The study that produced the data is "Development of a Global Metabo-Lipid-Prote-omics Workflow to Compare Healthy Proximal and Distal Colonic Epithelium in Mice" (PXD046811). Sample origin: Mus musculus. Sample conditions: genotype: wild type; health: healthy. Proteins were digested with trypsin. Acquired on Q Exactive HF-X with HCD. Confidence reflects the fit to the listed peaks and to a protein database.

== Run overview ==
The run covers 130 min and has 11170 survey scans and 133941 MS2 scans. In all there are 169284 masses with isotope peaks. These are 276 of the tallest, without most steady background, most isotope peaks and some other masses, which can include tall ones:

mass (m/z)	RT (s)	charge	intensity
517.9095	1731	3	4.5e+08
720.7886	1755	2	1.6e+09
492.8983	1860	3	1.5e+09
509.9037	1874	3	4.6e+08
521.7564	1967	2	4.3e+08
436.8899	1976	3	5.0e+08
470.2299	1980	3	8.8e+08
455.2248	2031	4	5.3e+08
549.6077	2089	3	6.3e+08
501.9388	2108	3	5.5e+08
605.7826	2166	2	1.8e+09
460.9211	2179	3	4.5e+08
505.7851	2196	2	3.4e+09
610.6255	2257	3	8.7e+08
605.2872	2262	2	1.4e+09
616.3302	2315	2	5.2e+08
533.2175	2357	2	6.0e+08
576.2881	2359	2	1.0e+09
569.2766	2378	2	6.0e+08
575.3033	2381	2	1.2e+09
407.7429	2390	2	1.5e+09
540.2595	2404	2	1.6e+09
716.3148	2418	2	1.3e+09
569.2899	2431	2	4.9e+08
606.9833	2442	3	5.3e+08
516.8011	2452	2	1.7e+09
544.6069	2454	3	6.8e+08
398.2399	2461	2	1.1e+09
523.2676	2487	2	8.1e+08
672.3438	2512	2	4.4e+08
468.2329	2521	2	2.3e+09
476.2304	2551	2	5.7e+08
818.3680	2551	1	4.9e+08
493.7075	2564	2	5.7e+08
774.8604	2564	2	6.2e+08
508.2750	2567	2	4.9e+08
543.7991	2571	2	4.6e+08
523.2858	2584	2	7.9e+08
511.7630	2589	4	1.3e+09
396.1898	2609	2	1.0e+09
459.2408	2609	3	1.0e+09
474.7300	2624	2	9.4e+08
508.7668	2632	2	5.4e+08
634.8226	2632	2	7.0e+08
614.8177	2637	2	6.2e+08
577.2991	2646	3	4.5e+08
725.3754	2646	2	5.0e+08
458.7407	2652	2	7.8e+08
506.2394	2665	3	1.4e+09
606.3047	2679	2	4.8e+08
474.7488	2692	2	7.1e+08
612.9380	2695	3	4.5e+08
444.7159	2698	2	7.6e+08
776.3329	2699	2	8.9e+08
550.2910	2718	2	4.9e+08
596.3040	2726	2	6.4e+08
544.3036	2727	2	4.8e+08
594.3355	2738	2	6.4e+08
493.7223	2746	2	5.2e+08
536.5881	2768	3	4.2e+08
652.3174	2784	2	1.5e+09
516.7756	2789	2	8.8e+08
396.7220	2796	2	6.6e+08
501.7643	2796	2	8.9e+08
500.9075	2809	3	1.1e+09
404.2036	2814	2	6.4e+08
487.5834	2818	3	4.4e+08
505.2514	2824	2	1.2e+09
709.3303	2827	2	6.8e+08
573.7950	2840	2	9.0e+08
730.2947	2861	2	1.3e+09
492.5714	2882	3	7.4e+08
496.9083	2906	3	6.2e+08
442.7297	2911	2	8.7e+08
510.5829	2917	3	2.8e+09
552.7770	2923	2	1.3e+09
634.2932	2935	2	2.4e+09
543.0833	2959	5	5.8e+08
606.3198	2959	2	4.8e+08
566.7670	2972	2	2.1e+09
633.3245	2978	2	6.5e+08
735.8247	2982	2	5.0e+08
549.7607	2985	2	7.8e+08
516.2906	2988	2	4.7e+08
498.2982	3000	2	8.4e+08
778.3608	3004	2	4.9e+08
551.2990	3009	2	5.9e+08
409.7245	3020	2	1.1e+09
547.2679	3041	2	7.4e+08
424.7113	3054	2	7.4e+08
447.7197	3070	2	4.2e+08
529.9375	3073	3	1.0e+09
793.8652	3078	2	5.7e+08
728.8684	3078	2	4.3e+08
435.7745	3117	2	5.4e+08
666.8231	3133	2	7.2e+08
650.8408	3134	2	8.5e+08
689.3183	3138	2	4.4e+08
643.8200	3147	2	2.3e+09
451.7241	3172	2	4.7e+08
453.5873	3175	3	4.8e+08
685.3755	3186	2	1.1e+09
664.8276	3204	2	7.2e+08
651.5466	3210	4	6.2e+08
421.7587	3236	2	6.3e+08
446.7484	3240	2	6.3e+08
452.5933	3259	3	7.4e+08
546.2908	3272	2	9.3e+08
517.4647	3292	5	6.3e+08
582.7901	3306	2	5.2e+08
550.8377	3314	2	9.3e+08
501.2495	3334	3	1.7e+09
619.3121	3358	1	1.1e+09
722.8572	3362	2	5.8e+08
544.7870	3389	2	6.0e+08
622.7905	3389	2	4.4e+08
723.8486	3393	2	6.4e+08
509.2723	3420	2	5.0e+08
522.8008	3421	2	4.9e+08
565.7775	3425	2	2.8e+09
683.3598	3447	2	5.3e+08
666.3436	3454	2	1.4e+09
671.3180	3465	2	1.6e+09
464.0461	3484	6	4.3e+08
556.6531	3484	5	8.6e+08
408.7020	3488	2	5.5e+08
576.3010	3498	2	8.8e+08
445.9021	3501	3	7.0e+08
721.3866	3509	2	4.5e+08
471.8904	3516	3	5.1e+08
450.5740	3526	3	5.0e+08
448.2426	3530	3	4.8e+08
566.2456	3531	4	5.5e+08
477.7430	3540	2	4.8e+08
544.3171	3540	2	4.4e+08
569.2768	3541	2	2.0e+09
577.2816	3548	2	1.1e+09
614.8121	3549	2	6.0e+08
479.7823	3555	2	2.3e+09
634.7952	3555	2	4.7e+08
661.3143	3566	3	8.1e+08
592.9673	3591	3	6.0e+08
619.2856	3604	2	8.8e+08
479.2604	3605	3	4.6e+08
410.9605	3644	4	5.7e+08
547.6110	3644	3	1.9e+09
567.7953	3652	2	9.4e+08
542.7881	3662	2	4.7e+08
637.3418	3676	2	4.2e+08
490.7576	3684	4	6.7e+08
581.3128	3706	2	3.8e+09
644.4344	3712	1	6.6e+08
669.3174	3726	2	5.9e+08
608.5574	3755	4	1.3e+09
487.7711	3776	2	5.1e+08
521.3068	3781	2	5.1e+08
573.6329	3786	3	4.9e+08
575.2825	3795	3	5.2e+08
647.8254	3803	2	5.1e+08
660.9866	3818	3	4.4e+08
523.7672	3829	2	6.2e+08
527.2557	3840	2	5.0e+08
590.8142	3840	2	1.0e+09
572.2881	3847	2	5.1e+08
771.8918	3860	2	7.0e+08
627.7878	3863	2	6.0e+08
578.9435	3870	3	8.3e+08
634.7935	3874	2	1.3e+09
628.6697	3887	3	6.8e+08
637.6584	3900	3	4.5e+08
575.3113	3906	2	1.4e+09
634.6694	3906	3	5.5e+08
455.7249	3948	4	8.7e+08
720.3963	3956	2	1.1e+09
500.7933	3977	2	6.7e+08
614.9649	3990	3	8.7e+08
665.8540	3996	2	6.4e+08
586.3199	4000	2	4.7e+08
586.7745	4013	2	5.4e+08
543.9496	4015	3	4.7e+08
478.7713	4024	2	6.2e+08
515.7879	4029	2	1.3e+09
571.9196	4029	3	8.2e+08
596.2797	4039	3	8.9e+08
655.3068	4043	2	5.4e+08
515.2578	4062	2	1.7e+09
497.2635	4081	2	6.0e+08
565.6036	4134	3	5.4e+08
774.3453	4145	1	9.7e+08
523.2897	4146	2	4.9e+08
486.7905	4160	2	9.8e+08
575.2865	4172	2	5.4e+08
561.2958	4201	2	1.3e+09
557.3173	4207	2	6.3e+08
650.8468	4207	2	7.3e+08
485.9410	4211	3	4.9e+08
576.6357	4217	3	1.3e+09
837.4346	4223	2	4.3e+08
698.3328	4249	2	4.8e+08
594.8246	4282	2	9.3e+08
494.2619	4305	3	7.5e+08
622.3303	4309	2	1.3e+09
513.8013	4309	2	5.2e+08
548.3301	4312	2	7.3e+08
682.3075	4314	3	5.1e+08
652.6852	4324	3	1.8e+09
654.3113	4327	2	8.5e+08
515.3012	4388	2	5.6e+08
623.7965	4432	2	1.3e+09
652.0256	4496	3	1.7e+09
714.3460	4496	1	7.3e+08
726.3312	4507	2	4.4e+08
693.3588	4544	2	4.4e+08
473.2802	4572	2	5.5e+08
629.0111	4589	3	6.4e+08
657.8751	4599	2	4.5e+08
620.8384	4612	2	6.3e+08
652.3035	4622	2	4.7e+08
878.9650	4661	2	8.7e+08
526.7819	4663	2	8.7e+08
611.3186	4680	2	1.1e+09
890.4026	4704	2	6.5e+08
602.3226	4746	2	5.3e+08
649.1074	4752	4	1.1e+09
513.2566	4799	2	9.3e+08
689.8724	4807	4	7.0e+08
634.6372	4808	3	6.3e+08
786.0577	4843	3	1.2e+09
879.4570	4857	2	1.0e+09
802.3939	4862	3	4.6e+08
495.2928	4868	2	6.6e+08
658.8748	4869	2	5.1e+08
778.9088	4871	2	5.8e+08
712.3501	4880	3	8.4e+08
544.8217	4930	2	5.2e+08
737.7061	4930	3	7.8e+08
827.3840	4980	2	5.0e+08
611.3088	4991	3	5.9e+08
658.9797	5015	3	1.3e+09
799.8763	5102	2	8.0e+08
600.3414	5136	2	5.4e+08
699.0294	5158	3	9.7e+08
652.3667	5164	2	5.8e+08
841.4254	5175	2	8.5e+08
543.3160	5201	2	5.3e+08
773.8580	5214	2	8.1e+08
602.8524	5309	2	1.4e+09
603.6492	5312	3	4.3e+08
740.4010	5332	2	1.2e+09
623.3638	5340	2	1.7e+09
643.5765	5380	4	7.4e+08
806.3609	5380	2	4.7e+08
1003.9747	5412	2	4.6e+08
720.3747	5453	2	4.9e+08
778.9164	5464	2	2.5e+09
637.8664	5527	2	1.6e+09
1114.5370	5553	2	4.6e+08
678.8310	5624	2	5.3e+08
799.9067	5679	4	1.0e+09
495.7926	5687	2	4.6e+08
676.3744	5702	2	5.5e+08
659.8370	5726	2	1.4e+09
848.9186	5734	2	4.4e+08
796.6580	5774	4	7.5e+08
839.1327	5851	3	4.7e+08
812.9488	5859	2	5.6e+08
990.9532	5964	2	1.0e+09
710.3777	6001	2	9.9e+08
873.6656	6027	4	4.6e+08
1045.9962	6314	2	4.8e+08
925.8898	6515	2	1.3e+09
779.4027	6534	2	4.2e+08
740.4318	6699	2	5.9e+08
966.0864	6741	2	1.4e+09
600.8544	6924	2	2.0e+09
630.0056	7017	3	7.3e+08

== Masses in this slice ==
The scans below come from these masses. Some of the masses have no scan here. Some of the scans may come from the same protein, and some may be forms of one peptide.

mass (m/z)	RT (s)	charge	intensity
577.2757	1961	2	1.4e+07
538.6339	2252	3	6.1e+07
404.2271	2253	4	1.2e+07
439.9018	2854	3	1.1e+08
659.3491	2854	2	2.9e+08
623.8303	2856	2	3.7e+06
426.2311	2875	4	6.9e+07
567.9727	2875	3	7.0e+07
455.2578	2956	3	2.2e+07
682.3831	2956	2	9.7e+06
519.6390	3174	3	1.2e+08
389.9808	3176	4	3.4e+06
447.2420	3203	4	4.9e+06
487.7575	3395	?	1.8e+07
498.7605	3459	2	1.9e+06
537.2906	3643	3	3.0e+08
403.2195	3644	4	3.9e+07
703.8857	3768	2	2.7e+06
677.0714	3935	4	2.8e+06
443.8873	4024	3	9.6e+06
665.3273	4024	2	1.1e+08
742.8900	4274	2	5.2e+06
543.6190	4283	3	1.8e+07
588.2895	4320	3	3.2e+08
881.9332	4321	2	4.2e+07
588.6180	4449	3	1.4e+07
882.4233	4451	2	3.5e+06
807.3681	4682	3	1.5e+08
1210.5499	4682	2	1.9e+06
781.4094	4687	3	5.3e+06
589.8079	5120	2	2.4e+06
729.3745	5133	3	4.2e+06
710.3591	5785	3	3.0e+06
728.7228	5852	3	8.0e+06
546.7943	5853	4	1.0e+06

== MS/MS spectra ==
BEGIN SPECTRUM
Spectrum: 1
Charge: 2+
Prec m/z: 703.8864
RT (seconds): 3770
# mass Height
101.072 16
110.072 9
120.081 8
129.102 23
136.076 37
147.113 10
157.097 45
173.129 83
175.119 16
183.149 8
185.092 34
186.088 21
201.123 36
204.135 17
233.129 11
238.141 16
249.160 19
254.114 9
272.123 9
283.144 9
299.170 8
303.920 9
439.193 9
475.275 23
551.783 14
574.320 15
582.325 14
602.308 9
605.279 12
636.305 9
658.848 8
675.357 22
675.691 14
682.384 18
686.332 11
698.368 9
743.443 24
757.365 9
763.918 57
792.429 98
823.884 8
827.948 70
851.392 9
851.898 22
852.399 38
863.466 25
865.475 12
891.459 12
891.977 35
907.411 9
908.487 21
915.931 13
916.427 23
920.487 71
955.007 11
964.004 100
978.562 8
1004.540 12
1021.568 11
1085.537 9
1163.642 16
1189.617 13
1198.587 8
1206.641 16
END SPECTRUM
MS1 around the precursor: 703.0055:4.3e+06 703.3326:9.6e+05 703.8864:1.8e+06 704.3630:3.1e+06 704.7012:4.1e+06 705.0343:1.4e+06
What each peak is: y1 (147.113), y2 (204.135), y5 (574.320), y7 (908.487), y8 (1021.568), y10 (1206.641), b2 (201.123), y1-H2O (129.102), y7-NH3 (891.459), y8-NH3 (1004.540), y10-NH3 (1189.617), a2 (173.129), GQL internal (299.170), Imm-Q (101.072), Imm-Y (136.076)
Best match: TVGQLYK(carb)EQLGK
Confidence: moderate
Protein: Myosin-11 (Myh11, O08638), if the peptide is right

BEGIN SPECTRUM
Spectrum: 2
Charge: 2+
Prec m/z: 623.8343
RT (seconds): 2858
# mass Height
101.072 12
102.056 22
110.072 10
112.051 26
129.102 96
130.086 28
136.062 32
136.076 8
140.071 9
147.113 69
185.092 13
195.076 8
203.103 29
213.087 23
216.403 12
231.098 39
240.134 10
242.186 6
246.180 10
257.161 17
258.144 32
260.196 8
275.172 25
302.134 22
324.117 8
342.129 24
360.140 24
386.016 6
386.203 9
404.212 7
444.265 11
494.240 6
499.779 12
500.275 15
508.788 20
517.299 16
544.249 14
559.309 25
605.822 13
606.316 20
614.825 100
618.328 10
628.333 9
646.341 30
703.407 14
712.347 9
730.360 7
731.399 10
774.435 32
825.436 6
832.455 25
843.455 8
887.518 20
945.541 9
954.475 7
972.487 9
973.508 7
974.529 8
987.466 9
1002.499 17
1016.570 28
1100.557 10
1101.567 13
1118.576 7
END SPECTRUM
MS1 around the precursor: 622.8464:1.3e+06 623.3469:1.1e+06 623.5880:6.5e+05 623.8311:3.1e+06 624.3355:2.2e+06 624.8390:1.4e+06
What each peak is: y1 (147.113), y2 (275.172), y3 (404.212), y4 (517.299), y5 (646.341), y6 (774.435), y7 (887.518), y7^2 (444.265), y8 (1016.570), y8^2 (508.788), y9^2 (559.309), b2 (231.098), b3 (360.140), b6 (730.360), b7 (843.455), b8 (972.487), b9 (1100.557), y1-H2O (129.102), y1-NH3 (130.086), y2-H2O (257.161), y2-NH3 (258.144), y3-H2O (386.203), y4-NH3 (500.275), y5-H2O (628.333), y8-H2O^2 (499.779), b2-H2O (213.087), b3-H2O (342.129), b6-H2O (712.347), b7-H2O (825.436), b8-H2O (954.475), a1 (102.056), a2 (203.103), prec-H2O^2 (614.825), LK internal (242.186), Imm-Q (101.072), b9 isotope (1101.567)
Best match: ETELKELEQK
Confidence: very high
Protein: Myosin-11 (Myh11, O08638)

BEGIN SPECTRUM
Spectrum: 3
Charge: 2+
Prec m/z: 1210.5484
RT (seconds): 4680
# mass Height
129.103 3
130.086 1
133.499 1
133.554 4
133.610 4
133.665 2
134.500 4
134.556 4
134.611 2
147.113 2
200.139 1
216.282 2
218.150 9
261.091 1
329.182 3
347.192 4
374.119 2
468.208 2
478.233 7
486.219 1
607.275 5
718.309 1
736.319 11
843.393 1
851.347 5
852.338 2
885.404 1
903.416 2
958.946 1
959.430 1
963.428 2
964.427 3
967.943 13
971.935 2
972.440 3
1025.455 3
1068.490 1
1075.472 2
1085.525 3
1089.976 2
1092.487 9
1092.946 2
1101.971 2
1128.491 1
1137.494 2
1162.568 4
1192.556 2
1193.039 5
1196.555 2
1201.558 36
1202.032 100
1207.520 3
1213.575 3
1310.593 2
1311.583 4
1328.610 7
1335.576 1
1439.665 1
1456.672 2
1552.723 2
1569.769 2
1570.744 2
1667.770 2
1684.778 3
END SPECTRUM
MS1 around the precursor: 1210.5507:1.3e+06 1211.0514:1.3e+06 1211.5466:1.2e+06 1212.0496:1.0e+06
What each peak is: y1 (147.113), y2 (218.150), y3 (347.192), y4 (478.233), y5 (607.275), y6 (736.319), y7 (851.347), y8 (964.427), y9 (1092.487), y10 (1207.520), y11 (1335.576), y15^2 (903.416), y16^2 (967.943), y17^2 (1025.455), y18^2 (1089.976), b4 (486.219), b7 (885.404), b8 (972.440), b9 (1085.525), b10 (1213.575), b11 (1328.610), b12 (1456.672), b14 (1684.778), b16^2 (971.935), b18^2 (1101.971), b19^2 (1137.494), y1-H2O (129.103), y1-NH3 (130.086), y2-H2O (200.139), y3-H2O (329.182), y6-H2O (718.309), y9-NH3 (1075.472), y16-H2O^2 (958.946), y16-NH3^2 (959.430), b4-H2O (468.208), b9-NH3 (1068.490), b10-NH3 (1196.555), b11-H2O (1310.593), b11-NH3 (1311.583), b13-NH3 (1552.723), b16-NH3^2 (963.428), b19-H2O^2 (1128.491), prec-NH3^2 (1202.032), EM internal (261.091), EDE internal (374.119)
Best match: QLEDERNSLQDQLDEEMEAK
Confidence: very high
Protein: Myosin-11 (Myh11, O08638)

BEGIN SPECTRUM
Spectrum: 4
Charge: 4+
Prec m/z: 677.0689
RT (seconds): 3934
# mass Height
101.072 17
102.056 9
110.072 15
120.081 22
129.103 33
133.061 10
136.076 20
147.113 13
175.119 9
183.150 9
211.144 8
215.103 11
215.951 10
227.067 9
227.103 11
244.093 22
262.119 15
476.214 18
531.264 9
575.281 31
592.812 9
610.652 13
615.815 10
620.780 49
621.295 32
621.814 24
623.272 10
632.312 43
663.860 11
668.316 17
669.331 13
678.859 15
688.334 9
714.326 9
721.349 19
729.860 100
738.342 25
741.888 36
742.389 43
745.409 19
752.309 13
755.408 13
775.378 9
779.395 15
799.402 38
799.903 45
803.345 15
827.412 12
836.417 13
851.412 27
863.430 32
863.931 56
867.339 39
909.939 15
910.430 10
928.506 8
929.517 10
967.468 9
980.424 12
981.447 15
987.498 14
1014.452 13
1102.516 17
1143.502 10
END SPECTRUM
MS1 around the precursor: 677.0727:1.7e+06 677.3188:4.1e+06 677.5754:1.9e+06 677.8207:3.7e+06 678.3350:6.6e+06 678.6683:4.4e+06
What each peak is: y1 (147.113), y5 (623.272), y6 (752.309), y7 (867.339), y8 (980.424), b6 (755.408), b12^2 (741.888), b13^2 (799.402), b14^2 (863.430), y1-H2O (129.103), y4-H2O (476.214), y7-CH4SO (803.345), Imm-Q (101.072), Imm-E (102.056), b12^2 isotope (742.389), b13^2 isotope (799.903), b14^2 isotope (863.931)
Best match: LRQLEDERNSLQDQLDEEM(ox)EAK
Confidence: high
Protein: Myosin-11 (Myh11, O08638)

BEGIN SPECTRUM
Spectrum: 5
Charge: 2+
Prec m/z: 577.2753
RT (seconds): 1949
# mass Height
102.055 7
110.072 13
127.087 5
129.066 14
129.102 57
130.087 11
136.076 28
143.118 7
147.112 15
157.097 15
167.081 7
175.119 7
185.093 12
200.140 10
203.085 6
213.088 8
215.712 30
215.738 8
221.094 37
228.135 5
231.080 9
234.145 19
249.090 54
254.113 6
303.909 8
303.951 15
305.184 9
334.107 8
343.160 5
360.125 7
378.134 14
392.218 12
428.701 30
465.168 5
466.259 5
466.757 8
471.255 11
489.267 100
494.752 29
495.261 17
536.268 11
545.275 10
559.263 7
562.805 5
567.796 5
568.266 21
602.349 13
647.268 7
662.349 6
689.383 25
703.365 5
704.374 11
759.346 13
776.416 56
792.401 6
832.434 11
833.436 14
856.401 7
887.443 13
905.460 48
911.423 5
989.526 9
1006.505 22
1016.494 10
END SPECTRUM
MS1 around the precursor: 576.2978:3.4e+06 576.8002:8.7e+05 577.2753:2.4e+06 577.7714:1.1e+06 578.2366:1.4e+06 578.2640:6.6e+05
What each peak is: y1 (147.112), y2 (234.145), y3 (305.184), y4 (392.218), y5 (489.267), y6 (602.349), y7 (689.383), y8 (776.416), y9 (905.460), y10 (1006.505), b2 (249.090), b3 (378.134), b4 (465.168), y1-H2O (129.102), y1-NH3 (130.087), y5-H2O (471.255), y9-H2O (887.443), y10-H2O^2 (494.752), b2-CH4SO (185.093), b2-H2O (231.080), b3-H2O (360.125), b6-H2O (647.268), b9-CH4SO (856.401), a2 (221.094), prec-CH4SO^2 (545.275), prec-H2O^2 (568.266), PSAS internal (343.160), Imm-E (102.055)
Best match: M(ox)TESSLPSASK
Confidence: very high
Protein: Myosin-11 (Myh11, O08638)

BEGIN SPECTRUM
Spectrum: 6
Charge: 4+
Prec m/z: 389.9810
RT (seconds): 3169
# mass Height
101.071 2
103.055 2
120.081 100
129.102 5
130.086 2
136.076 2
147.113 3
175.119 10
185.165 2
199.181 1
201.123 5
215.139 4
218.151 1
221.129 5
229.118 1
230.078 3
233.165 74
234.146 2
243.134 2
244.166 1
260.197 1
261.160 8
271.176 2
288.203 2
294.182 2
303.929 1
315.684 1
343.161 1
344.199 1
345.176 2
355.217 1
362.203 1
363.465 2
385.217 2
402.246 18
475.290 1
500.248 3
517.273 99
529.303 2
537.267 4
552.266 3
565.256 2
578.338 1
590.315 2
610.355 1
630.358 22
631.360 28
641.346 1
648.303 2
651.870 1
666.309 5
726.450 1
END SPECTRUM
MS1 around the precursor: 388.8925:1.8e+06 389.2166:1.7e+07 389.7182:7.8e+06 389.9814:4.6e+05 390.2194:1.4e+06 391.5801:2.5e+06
What each peak is: y1 (147.113), y2 (234.146), y3 (362.203), y4 (475.290), y5 (590.315), b2^2 (129.102), b6 (726.450), y1-NH3 (130.086), y3-NH3 (345.176), b6-NH3^2 (355.217), Imm-Q (101.071)
Best match: KKLEVQLQDLQSK
Confidence: high
Protein: Myosin-11 (Myh11, O08638)

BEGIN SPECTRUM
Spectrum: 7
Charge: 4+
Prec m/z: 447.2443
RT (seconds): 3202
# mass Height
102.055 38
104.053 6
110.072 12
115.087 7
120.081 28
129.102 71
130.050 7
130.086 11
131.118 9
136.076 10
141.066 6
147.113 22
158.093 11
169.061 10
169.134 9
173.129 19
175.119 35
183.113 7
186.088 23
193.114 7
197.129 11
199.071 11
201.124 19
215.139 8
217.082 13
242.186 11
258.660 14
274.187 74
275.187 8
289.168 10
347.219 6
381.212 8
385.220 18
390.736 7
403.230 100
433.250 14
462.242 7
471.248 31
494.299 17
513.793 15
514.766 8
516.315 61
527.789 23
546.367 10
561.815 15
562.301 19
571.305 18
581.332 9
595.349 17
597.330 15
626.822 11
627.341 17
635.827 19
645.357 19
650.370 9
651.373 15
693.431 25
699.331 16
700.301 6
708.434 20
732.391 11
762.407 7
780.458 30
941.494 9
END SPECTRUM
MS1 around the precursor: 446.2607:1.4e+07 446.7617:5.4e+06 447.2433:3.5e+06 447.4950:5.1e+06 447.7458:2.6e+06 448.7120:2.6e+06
What each peak is: y1 (175.119), y2 (274.187), y3 (403.230), y4 (516.315), y4^2 (258.660), y5 (645.357), y6 (732.391), b2 (242.186), b8 (941.494), b8^2 (471.248), b9^2 (527.789), b10^2 (571.305), b11^2 (635.827), y1-NH3 (158.093), y3-H2O (385.220), y3-H2O^2 (193.114), y5-H2O (627.341), b8-H2O^2 (462.242), b10-H2O^2 (562.301), b11-H2O^2 (626.822), IS-CO internal (173.129), IS-H2O internal (183.113), ES-H2O internal (199.071), IS internal (201.124), ES internal (217.082), Imm-E (102.055), Imm-M (104.053), Imm-H (110.072)
Best match: LKSKHESMISELEVR
Confidence: very high
Protein: Myosin-11 (Myh11, O08638)

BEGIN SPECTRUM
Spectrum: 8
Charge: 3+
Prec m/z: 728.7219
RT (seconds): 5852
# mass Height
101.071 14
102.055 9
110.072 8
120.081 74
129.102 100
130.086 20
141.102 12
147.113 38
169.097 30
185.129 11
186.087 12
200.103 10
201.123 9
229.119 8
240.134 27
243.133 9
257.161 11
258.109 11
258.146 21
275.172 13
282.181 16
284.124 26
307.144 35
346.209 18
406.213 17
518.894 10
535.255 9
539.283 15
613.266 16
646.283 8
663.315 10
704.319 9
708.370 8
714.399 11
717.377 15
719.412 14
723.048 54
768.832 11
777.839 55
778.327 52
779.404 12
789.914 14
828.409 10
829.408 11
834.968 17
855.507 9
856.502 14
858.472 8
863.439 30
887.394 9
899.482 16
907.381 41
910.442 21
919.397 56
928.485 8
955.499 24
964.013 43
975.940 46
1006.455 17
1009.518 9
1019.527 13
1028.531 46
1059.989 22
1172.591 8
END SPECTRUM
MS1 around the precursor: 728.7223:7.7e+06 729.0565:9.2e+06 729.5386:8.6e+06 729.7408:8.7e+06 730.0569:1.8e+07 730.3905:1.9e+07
What each peak is: y1 (147.113), y2 (275.172), y3 (346.209), y6 (717.377), y13^2 (714.399), y15^2 (834.968), y16^2 (899.482), y17^2 (964.013), y18^2 (1028.531), b2 (258.146), b7 (828.409), b15^2 (863.439), b17^2 (955.499), b18^2 (1019.527), y1-H2O (129.102), y1-NH3 (130.086), y2-H2O (257.161), b2-H2O (240.134), b14-H2O^2 (789.914), prec-NH3^3 (723.048), Imm-Q (101.071), Imm-E (102.055)
Best match: KEEELQAALARLDEEIAQK
Confidence: very high
Protein: Myosin-11 (Myh11, O08638)
Likely interfering peptide: KAHC(cam)LSEVEHDTM(ox)PADLPAIAADFVEDQEVC(cam)K/5 at m/z 729.14, with y2 (307.144), y3 (406.213), y4 (535.255), y5 (663.315), y7 (907.381), y8 (1006.455)

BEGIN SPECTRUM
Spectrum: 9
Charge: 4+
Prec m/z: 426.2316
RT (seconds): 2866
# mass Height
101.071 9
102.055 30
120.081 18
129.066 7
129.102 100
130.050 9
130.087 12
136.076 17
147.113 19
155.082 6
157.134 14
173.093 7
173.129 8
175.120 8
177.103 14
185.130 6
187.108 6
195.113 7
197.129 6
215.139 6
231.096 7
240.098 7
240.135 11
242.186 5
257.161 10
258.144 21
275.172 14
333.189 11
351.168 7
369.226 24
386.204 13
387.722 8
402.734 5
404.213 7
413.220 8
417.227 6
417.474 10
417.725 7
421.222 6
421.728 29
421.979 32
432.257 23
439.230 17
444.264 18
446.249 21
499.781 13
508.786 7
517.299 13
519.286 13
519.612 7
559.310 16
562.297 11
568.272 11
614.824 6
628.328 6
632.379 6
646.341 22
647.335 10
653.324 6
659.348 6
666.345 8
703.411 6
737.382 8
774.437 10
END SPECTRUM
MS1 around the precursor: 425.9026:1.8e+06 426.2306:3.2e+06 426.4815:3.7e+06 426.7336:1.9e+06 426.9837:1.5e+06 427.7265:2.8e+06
Relative to scan 2, the neutral mass is about 455.24 Da heavier. Recurring here: that scan's y2, y3, y4, y5, y6, y7^2, y8^2 and y9^2.
What each peak is: y1 (147.113), y2 (275.172), y3 (404.213), y4 (517.299), y5 (646.341), y6 (774.437), y6^2 (387.722), y7^2 (444.264), y8^2 (508.786), y9^2 (559.310), y11^2 (659.348), y1-H2O (129.102), y1-NH3 (130.087), y2-H2O (257.161), y2-NH3 (258.144), y3-H2O (386.204), y5-H2O (628.328), y8-H2O^2 (499.781), y10-H2O^2 (614.824), b2-NH3 (240.098), b4-NH3 (439.230), b5-NH3 (568.272), a1 (101.071), prec-H2O^4 (421.728), prec-NH3^4 (421.979), Imm-E (102.055)
Best match: QQKAETELKELEQK
Confidence: very high
Protein: Myosin-11 (Myh11, O08638)

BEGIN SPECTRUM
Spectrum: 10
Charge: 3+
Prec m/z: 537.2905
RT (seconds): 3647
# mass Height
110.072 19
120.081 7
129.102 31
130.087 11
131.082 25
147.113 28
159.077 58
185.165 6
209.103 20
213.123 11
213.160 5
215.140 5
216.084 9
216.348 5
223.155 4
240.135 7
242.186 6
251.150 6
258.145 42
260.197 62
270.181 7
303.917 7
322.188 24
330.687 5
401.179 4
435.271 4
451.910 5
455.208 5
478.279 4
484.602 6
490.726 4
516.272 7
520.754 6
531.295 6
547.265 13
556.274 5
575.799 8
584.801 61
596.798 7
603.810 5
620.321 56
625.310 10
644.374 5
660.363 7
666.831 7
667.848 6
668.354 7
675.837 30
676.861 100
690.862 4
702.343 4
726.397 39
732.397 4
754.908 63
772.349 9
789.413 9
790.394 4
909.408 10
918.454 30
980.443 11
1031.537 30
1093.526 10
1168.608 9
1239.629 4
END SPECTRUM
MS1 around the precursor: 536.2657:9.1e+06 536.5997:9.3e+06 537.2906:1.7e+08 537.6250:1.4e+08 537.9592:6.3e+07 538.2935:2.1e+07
What each peak is: y1 (147.113), y2 (260.197), y5 (660.363), y5^2 (330.687), y6 (789.413), y7 (918.454), y8 (1031.537), y8^2 (516.272), y9^2 (584.801), y10 (1239.629), y10^2 (620.321), y11^2 (676.861), y12^2 (726.397), y12^3 (484.602), y13^2 (754.908), b2 (159.077), b3 (258.145), b12^2 (675.837), y1-H2O (129.102), y1-NH3 (130.087), y2-H2O (242.186), y9-H2O^2 (575.799), y11-NH3^2 (668.354), b3-H2O (240.135), b12-H2O^2 (666.831), a2 (131.082), VL-CO internal (185.165), AH internal (209.103), VL internal (213.160), HL-CO internal (223.155), HL internal (251.150), GVL internal (270.181), LAH internal (322.188), ERD internal (401.179), LAHL internal (435.271), Imm-H (110.072)
Best match: TGVLAHLEEERDLK
Confidence: very high
Protein: Myosin-11 (Myh11, O08638)

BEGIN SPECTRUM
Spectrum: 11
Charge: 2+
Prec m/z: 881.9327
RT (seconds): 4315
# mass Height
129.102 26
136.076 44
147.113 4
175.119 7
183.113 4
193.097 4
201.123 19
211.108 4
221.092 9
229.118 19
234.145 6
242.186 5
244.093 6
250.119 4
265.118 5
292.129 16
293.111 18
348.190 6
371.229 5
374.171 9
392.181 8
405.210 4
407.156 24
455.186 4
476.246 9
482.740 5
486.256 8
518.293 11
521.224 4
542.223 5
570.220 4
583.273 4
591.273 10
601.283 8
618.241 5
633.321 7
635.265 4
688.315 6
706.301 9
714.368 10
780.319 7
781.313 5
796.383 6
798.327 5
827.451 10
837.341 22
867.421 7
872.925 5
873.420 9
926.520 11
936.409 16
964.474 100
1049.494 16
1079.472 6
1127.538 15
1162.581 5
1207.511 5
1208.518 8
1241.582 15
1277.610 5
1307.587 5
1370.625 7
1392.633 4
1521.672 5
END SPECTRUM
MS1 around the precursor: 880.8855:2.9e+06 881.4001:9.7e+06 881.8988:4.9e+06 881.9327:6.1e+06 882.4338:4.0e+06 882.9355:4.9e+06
What each peak is: y1 (147.113), y2 (234.145), y3 (348.190), y4 (476.246), y5 (591.273), y6 (706.301), y7 (837.341), y8 (936.409), y9 (1049.494), y10 (1162.581), y11 (1277.610), y12 (1392.633), y13 (1521.672), b2 (242.186), b3 (371.229), b4 (486.256), b5 (601.283), b6 (714.368), b7 (827.451), b8 (926.520), y1-H2O (129.102), b5-H2O (583.273), prec-H2O^2 (872.925), prec-NH3^2 (873.420)
Best match: KLEDDILVMDDQNSK
Confidence: very high
Protein: Myosin-11 (Myh11, O08638)

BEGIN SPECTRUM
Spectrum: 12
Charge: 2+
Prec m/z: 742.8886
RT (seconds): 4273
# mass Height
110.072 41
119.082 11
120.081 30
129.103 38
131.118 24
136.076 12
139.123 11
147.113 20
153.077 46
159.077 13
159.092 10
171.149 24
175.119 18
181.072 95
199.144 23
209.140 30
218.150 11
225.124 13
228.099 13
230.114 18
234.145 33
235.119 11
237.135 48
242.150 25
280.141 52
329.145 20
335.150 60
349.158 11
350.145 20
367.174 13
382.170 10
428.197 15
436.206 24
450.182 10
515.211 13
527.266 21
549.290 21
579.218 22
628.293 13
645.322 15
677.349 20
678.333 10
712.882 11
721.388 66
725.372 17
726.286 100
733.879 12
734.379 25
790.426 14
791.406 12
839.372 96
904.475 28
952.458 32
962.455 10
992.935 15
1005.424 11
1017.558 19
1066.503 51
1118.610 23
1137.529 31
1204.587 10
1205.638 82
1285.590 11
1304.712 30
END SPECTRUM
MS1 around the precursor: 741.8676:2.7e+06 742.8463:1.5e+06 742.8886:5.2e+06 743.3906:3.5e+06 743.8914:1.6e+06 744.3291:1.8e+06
What each peak is: y1 (147.113), y2 (234.145), y4 (436.206), y5 (549.290), y6 (677.349), y7 (790.426), y8 (904.475), y9 (1017.558), y10 (1118.610), y11 (1205.638), y12 (1304.712), b1 (181.072), b2 (280.141), b3 (367.174), y1-H2O (129.103), b3-H2O (349.158), b7-NH3 (791.406), a1 (153.077), prec-H2O^2 (733.879), prec-NH3^2 (734.379), Imm-H (110.072)
Best match: (carb)-HVSTLNIQLSDSK
Confidence: high
Protein: Myosin-11 (Myh11, O08638)

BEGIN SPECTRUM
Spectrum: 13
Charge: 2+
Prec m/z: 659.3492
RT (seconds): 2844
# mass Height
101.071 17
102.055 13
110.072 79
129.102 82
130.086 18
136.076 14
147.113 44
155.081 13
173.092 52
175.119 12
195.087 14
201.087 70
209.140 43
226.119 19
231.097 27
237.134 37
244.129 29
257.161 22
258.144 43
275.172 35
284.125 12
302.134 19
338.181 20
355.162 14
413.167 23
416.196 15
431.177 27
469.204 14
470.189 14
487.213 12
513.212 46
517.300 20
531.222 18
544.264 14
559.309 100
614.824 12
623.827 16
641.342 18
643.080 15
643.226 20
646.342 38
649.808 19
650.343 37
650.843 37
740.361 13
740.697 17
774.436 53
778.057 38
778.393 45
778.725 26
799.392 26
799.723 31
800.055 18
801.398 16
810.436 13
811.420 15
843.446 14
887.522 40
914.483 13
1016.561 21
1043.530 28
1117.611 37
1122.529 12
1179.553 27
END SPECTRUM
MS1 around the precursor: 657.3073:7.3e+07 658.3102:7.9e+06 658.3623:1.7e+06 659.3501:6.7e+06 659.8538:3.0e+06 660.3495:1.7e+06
Against scan 2, the neutral mass is about 71.03 Da heavier. Recurring here: that scan's y1, y2, y4, y5, y6, y7, y8 and y9^2. Moved by the same mass: scan 2's b2 to 302.134 (b3 here), b3 to 431.177 (b4 here), b6 to 801.398 (b7 here), b7 to 914.483 (b8 here), b8 to 1043.530 (b9 here).
What each peak is: y1 (147.113), y2 (275.172), y4 (517.300), y5 (646.342), y6 (774.436), y7 (887.522), y8 (1016.561), y9 (1117.611), y9^2 (559.309), y10^2 (623.827), b2 (201.087), b3 (302.134), b4 (431.177), b5 (544.264), b7 (801.398), b8 (914.483), b9 (1043.530), y1-H2O (129.102), y1-NH3 (130.086), y2-H2O (257.161), y2-NH3 (258.144), y10-H2O^2 (614.824), b3-H2O (284.125), b4-H2O (413.167), a2 (173.092), prec-H2O^2 (650.343), ET internal (231.097), Imm-Q (101.071), Imm-E (102.055), prec-H2O^2 isotope (650.843)
Best match: AETELKELEQK
Confidence: very high
Protein: Myosin-11 (Myh11, O08638)

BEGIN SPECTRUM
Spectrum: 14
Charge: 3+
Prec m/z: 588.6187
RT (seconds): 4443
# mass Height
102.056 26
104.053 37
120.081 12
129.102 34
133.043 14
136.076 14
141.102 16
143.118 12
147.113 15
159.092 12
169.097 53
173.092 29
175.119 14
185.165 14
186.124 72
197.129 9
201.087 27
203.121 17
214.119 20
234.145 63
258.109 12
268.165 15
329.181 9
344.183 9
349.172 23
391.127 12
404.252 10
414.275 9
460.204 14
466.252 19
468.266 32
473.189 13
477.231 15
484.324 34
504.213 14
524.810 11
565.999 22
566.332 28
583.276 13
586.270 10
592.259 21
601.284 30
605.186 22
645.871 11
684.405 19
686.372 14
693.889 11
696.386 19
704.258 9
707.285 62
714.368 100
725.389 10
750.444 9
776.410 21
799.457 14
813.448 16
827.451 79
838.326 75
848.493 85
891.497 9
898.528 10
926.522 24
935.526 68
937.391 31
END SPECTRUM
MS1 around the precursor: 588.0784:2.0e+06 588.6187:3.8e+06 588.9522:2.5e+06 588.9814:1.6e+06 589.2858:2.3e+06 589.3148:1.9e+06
Against scan 11, this peptide measures about 0.98 Da heavier. Recurring here: scan 11's b5, b6, b7, b8, y1 and y2. Moved by the same mass: scan 11's y3 to 349.172, y4 to 477.231, y5 to 592.259, y6 to 707.285, y7 to 838.326.
What each peak is: y1 (147.113), y2 (234.145), y3 (349.172), y4 (477.231), y5 (592.259), y6 (707.285), y7 (838.326), y8 (937.391), b5 (601.284), b6 (714.368), b7 (827.451), b8 (926.522), y1-H2O (129.102), y4-NH3 (460.204), b5-H2O (583.276), a6 (686.372), a7 (799.457), a8 (898.528), LEDD internal (473.189), Imm-E (102.056), Imm-M (104.053)
Best match: KLEDDILVMDDQN(deam)SK
Confidence: very high
Protein: Myosin-11 (Myh11, O08638)

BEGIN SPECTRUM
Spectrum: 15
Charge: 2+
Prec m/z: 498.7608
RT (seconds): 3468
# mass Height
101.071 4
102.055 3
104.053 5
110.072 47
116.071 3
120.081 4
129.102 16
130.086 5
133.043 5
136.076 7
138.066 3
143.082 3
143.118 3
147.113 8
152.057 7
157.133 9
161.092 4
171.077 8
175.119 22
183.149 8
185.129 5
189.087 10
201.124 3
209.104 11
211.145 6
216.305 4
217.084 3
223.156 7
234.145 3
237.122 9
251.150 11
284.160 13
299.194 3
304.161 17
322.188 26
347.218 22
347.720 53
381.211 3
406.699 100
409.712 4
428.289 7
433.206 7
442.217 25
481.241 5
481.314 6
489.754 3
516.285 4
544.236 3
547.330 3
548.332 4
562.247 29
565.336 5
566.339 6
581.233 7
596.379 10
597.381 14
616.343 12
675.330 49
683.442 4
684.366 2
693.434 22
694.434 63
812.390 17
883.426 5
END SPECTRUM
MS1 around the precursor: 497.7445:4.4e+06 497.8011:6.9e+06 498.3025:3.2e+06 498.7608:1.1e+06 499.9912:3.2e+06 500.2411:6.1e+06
What each peak is: y1 (175.119), y2 (304.161), y3 (433.206), y4 (562.247), y5 (675.330), y6 (812.390), y6^2 (406.699), y7 (883.426), y7^2 (442.217), b2 (185.129), b3 (322.188), y4-H2O (544.236), a2 (157.133), prec-H2O^2 (489.754), AH internal (209.104), HL-CO internal (223.156), HL internal (251.150), Imm-E (102.055), Imm-H (110.072)
Best match: LAHLEEER
Confidence: very high
Protein: Myosin-11 (Myh11, O08638) (or a close relative)

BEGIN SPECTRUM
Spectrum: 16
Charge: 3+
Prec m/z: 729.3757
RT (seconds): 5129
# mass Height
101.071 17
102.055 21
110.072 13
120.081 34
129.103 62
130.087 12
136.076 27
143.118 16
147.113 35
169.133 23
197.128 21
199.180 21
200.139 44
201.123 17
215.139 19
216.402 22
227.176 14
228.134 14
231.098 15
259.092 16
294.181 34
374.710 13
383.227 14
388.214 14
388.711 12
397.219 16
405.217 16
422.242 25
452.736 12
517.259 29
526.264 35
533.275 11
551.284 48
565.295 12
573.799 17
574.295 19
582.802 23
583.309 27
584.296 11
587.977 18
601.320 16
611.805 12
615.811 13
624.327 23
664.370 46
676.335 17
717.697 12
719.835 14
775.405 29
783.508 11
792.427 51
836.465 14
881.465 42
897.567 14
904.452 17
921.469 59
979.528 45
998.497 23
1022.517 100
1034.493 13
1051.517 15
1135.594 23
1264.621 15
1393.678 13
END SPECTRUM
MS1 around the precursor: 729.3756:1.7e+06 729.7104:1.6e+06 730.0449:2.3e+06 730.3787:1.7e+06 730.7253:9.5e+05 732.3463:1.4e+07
What each peak is: y1 (147.113), y2 (294.181), y3 (422.242), y4 (551.284), y5 (664.370), y6 (792.427), y7 (921.469), y8 (1022.517), y9 (1135.594), y11 (1393.678), b7^2 (397.219), b9 (1051.517), b9^2 (526.264), b10^2 (582.802), y1-H2O (129.103), y1-NH3 (130.087), y3-NH3 (405.217), y4-H2O (533.275), y6-NH3 (775.405), b7-H2O^2 (388.214), b7-NH3^2 (388.711), b8-H2O^2 (452.736), b9-NH3 (1034.493), b9-H2O^2 (517.259), b10-H2O^2 (573.799), b10-NH3^2 (574.295), b11-H2O^2 (624.327), a1 (101.071), LT-H2O internal (197.128), LT internal (215.139), TE internal (231.098), EE internal (259.092), Imm-E (102.055), Imm-H (110.072), Imm-F (120.081), b10^2 isotope (583.309)
Best match: QKHTQAVEELTEQLEQFK
Confidence: very high
Protein: Myosin-11 (Myh11, O08638)

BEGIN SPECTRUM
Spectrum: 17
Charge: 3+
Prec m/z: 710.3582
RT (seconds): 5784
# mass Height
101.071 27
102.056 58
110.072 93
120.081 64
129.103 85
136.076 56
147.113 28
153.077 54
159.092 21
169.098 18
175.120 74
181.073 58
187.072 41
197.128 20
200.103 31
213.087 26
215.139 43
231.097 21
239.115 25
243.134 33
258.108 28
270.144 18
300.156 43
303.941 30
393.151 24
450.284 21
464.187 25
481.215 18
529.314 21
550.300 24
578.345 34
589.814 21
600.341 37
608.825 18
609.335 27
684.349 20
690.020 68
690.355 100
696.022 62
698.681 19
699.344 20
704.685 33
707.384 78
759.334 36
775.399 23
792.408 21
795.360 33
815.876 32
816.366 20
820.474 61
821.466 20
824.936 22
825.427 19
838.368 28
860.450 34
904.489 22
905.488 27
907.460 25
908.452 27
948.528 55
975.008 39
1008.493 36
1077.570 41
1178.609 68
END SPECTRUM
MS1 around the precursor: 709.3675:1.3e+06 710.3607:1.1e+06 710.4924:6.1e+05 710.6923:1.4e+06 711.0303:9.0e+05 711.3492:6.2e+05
What each peak is: y1 (175.120), y3 (450.284), y4 (578.345), y5 (707.384), y6 (820.474), y7 (948.528), y8 (1077.570), y9 (1178.609), y9^2 (589.814), y12^2 (775.399), y13^2 (824.936), y14^2 (860.450), y16^2 (975.008), b1 (181.073), b4 (481.215), b7 (838.368), y5-NH3 (690.355), b3-NH3 (393.151), b4-NH3 (464.187), a1 (153.077), prec-NH3^3 (704.685), LT-H2O internal (197.128), QA internal (200.103), TE-H2O internal (213.087), LT internal (215.139), TE internal (231.097), EL internal (243.134), EQ internal (258.108), AVE internal (300.156), Imm-Q (101.071), Imm-E (102.056), Imm-H (110.072), Imm-F (120.081)
Best match: (carb)-HTQAVEELTEQLEQFKR
Confidence: high
Protein: Myosin-11 (Myh11, O08638)

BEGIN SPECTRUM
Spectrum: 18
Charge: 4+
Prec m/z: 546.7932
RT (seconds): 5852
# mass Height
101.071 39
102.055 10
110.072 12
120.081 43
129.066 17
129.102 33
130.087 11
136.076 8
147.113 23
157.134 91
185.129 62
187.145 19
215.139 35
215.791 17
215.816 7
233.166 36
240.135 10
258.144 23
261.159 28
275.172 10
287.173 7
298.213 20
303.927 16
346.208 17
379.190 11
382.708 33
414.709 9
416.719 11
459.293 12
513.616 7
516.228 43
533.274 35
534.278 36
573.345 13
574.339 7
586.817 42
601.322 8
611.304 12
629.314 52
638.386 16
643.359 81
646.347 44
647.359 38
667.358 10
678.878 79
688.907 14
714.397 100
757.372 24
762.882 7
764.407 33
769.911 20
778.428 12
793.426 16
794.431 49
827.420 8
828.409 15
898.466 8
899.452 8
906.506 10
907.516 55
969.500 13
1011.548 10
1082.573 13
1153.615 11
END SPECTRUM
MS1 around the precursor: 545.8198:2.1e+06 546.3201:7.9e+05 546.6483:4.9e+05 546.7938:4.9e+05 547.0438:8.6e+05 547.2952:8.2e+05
Same neutral mass as scan 8, at another charge and at about the same time. The peaks in common include that scan's b2, b7, y1, y2, y3 and y13^2.
What each peak is: y1 (147.113), y2 (275.172), y3 (346.208), y4 (459.293), y10^2 (586.817), y11^2 (643.359), y12^2 (678.878), y13^2 (714.397), y14^2 (778.428), b2 (258.144), b4 (516.228), b5 (629.314), b6 (757.372), b6^2 (379.190), b7 (828.409), b7^2 (414.709), b8 (899.452), y1-H2O (129.102), y1-NH3 (130.087), y14-NH3^2 (769.911), b2-H2O (240.135), b5-H2O (611.304), a5 (601.322), Imm-Q (101.071), Imm-E (102.055)
Best match: KEEELQAALARLDEEIAQK
Confidence: very high
Protein: Myosin-11 (Myh11, O08638)
Likely interfering peptide: AILFLPMSAK/2 at m/z 545.82, with b2 (185.129), b3 (298.213), y5 (533.274), y7 (793.426), y8 (906.506)

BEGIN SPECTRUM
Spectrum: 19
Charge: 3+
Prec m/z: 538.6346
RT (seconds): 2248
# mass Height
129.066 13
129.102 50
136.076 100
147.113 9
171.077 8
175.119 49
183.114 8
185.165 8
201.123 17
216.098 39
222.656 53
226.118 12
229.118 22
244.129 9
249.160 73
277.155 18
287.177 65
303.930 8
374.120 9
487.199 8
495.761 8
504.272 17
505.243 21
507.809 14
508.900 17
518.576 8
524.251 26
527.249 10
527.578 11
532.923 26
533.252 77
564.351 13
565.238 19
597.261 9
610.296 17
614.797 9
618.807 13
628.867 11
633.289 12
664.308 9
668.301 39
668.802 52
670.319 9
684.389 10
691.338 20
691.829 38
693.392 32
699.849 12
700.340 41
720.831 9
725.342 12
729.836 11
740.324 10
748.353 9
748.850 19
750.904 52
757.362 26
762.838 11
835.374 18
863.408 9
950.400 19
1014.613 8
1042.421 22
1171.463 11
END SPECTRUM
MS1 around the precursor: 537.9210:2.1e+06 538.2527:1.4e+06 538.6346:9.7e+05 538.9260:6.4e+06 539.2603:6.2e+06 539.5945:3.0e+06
What each peak is: y1 (147.113), y9 (1014.613), y9^2 (507.809), y10^2 (564.351), y11^2 (628.867), y12^2 (693.392), y13^2 (750.904), b2 (229.118), b4 (487.199), y1-H2O (129.102), y12-H2O^2 (684.389), a2 (201.123)
Best match: LDEEIAQKNNALKK
Confidence: high
Protein: Myosin-11 (Myh11, O08638)
Likely interfering peptide: YLAADKDGNVTC(cam)ER/3 at m/z 537.92, with y1 (175.119), b2 (277.155), y4 (565.238), y5 (664.308), y7 (835.374), y8 (950.400)

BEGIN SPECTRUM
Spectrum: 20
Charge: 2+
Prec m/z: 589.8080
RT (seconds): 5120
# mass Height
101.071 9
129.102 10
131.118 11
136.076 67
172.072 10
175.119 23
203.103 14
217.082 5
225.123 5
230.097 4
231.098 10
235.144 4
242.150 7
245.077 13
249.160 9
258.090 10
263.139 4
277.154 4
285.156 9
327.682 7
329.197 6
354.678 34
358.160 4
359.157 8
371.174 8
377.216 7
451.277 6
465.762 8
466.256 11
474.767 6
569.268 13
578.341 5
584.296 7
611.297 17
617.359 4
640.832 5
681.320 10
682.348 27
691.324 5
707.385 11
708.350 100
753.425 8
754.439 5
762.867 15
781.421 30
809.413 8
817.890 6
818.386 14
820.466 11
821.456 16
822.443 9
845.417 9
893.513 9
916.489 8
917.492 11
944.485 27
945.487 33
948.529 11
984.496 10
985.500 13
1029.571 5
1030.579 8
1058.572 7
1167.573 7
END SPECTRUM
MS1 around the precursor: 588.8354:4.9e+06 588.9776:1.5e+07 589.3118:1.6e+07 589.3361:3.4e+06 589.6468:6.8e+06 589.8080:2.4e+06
Compared with scan 17, the neutral mass is about 950.45 Da lighter. Recurring here: scan 17's y1, y4, y5, y6 and y7.
What each peak is: y1 (175.119), y4 (578.341), y5 (707.385), y6 (820.466), y7 (948.529), y7^2 (474.767), b2 (231.098), b3 (359.157), y7-H2O^2 (465.762), y7-NH3^2 (466.256), a2 (203.103), Imm-Q (101.071)
Best match: TEQLEQFKR
Confidence: moderate
Protein: Myosin-11 (Myh11, O08638), if the peptide is right

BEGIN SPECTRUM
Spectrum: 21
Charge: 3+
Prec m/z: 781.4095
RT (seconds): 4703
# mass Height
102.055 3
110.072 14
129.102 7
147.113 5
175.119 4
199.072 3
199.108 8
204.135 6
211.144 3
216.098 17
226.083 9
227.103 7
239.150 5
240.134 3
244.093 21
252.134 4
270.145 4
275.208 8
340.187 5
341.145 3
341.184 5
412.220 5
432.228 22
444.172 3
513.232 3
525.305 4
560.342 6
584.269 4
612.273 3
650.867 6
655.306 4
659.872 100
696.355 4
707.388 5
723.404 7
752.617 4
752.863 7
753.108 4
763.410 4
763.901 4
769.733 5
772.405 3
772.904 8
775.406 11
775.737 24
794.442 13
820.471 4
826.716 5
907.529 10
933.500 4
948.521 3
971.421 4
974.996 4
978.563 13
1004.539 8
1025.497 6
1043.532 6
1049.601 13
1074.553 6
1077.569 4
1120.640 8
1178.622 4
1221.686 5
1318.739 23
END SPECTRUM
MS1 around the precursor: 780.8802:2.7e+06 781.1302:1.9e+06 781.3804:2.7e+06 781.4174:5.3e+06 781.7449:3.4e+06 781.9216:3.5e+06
Compared with scan 16, this peptide measures about 156.10 Da heavier. Shifted by that mass: that scan's y4 to 707.388 (y5 here), y5 to 820.471 (y6 here), y6 to 948.521 (y7 here), y7 to 1077.569 (y8 here), y8 to 1178.622 (y9 here).
What each peak is: y1 (175.119), y5 (707.388), y6 (820.471), y7 (948.521), y8 (1077.569), y9 (1178.622), y12^2 (775.406), y16^2 (974.996), y17^2 (1043.532), b2-H2O (239.150), b2-NH3 (240.134), b13-H2O^2 (752.863), prec-NH3^3 (775.737), Imm-E (102.055), Imm-H (110.072)
Best match: QKHTQAVEELTEQLEQFKR
Confidence: very high
Protein: Myosin-11 (Myh11, O08638)

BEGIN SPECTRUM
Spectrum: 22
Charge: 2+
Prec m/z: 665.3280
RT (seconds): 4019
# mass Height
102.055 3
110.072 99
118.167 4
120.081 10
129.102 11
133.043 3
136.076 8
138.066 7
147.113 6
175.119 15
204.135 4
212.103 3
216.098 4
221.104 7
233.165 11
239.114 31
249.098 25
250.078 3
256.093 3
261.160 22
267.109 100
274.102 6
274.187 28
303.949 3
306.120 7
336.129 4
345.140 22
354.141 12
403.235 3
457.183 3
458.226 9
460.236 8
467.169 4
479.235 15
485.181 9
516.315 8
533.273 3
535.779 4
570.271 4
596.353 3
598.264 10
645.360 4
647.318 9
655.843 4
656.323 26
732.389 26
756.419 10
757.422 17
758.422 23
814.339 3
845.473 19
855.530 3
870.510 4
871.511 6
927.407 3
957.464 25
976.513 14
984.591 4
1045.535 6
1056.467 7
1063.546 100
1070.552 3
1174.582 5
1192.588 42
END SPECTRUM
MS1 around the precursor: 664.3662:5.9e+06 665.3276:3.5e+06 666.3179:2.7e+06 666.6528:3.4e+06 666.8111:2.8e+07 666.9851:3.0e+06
Compared with scan 7, this peptide measures about 456.31 Da lighter. Recurring here: that scan's y1, y2, y3, y4, y5 and y6. Moved by the same mass: that scan's b8 to 485.181 (b4 here).
What each peak is: y1 (175.119), y2 (274.187), y3 (403.235), y4 (516.315), y5 (645.360), y6 (732.389), y7 (845.473), y8 (976.513), y9 (1063.546), y10 (1192.588), b2 (267.109), b3 (354.141), b4 (485.181), b5 (598.264), b7 (814.339), b9 (1056.467), y9-H2O (1045.535), y10-H2O (1174.582), b2-H2O (249.098), b3-H2O (336.129), b4-H2O (467.169), a2 (239.114), a4 (457.183), a5 (570.271), prec-H2O^2 (656.323), Imm-E (102.055), Imm-H (110.072)
Best match: HESMISELEVR
Confidence: very high
Protein: Myosin-11 (Myh11, O08638)

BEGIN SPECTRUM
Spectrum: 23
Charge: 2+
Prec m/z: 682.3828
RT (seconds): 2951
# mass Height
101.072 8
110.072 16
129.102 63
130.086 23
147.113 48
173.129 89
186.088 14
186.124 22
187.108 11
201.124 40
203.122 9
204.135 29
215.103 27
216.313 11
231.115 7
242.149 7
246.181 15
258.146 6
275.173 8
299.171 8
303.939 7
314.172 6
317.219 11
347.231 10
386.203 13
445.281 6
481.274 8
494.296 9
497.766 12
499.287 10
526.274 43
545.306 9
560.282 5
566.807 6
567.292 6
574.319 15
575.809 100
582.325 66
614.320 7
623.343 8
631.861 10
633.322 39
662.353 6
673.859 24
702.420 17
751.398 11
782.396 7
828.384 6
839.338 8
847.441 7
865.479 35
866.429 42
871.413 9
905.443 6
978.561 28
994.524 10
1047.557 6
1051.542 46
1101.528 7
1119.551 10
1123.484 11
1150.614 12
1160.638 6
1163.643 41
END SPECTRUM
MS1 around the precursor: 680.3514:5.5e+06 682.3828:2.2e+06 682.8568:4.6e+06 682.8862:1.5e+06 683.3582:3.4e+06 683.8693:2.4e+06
What each peak is: y1 (147.113), y2 (204.135), y3 (317.219), y4 (445.281), y5 (574.319), y6 (702.420), y7 (865.479), y8 (978.561), y10 (1163.643), y10^2 (582.325), y11^2 (631.861), b2 (201.124), b3 (258.146), b4 (386.203), b5 (499.287), b6 (662.353), b9 (1047.557), b10 (1160.638), y1-H2O (129.102), y1-NH3 (130.086), y2-H2O (186.124), y2-NH3 (187.108), y9-NH3^2 (545.306), y11-NH3^2 (623.343), b5-H2O (481.274), a2 (173.129), GQ internal (186.088), QL internal (242.149), GQL internal (299.171), Imm-Q (101.072)
Best match: TVGQLYKEQLGK
Confidence: very high
Protein: Myosin-11 (Myh11, O08638)

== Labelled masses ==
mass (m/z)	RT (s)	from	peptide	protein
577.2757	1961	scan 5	M(ox)TESSLPSASK	Myh11
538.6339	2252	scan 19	LDEEIAQKNNALKK	Myh11
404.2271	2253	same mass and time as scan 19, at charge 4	LDEEIAQKNNALKK	Myh11
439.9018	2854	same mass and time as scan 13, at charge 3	AETELKELEQK	Myh11
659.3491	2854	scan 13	AETELKELEQK	Myh11
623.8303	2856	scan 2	ETELKELEQK	Myh11
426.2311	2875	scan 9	QQKAETELKELEQK	Myh11
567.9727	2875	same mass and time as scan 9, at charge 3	QQKAETELKELEQK	Myh11
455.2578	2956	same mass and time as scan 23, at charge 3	TVGQLYKEQLGK	Myh11
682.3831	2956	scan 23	TVGQLYKEQLGK	Myh11
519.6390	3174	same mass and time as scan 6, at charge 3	KKLEVQLQDLQSK	Myh11
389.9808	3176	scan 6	KKLEVQLQDLQSK	Myh11
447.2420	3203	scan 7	LKSKHESMISELEVR	Myh11
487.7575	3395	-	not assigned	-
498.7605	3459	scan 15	LAHLEEER	Myh11 (or a close relative)
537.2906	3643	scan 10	TGVLAHLEEERDLK	Myh11
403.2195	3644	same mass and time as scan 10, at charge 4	TGVLAHLEEERDLK	Myh11
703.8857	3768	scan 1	TVGQLYK(carb)EQLGK (uncertain)	Myh11, if the peptide is right
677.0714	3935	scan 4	LRQLEDERNSLQDQLDEEM(ox)EAK	Myh11
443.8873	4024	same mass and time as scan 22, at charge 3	HESMISELEVR	Myh11
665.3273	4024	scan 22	HESMISELEVR	Myh11
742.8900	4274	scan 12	(carb)-HVSTLNIQLSDSK	Myh11
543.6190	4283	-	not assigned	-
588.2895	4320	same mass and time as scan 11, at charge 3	KLEDDILVMDDQNSK	Myh11
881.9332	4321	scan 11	KLEDDILVMDDQNSK	Myh11
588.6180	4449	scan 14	KLEDDILVMDDQN(deam)SK	Myh11
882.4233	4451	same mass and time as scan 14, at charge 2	KLEDDILVMDDQN(deam)SK	Myh11
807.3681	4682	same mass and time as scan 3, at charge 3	QLEDERNSLQDQLDEEMEAK	Myh11
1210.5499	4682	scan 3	QLEDERNSLQDQLDEEMEAK	Myh11
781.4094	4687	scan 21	QKHTQAVEELTEQLEQFKR	Myh11
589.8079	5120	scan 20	TEQLEQFKR (uncertain)	Myh11, if the peptide is right
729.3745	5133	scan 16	QKHTQAVEELTEQLEQFK	Myh11
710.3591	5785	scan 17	(carb)-HTQAVEELTEQLEQFKR	Myh11
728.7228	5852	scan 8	KEEELQAALARLDEEIAQK	Myh11
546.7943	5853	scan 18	KEEELQAALARLDEEIAQK	Myh11

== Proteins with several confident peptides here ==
- Scans 2, 3, 4, 5, 6, 7, 8, 9, 10, 11, 12, 13, 14, 15, 16, 17, 18, 19, 21, 22 and 23: 19 peptides of Myosin-11 (Myh11, O08638). These scans cover residues 634-644, 652-663, 772-785, 868-881, 982-996, 1028-1042, 1088-1112, 1199-1217, 1255-1267, 1338-1359 and 1365-1377 of its 1972 residues. 1 of the peptides could also come from a close relative. Scans 1 and 20 may belong here too.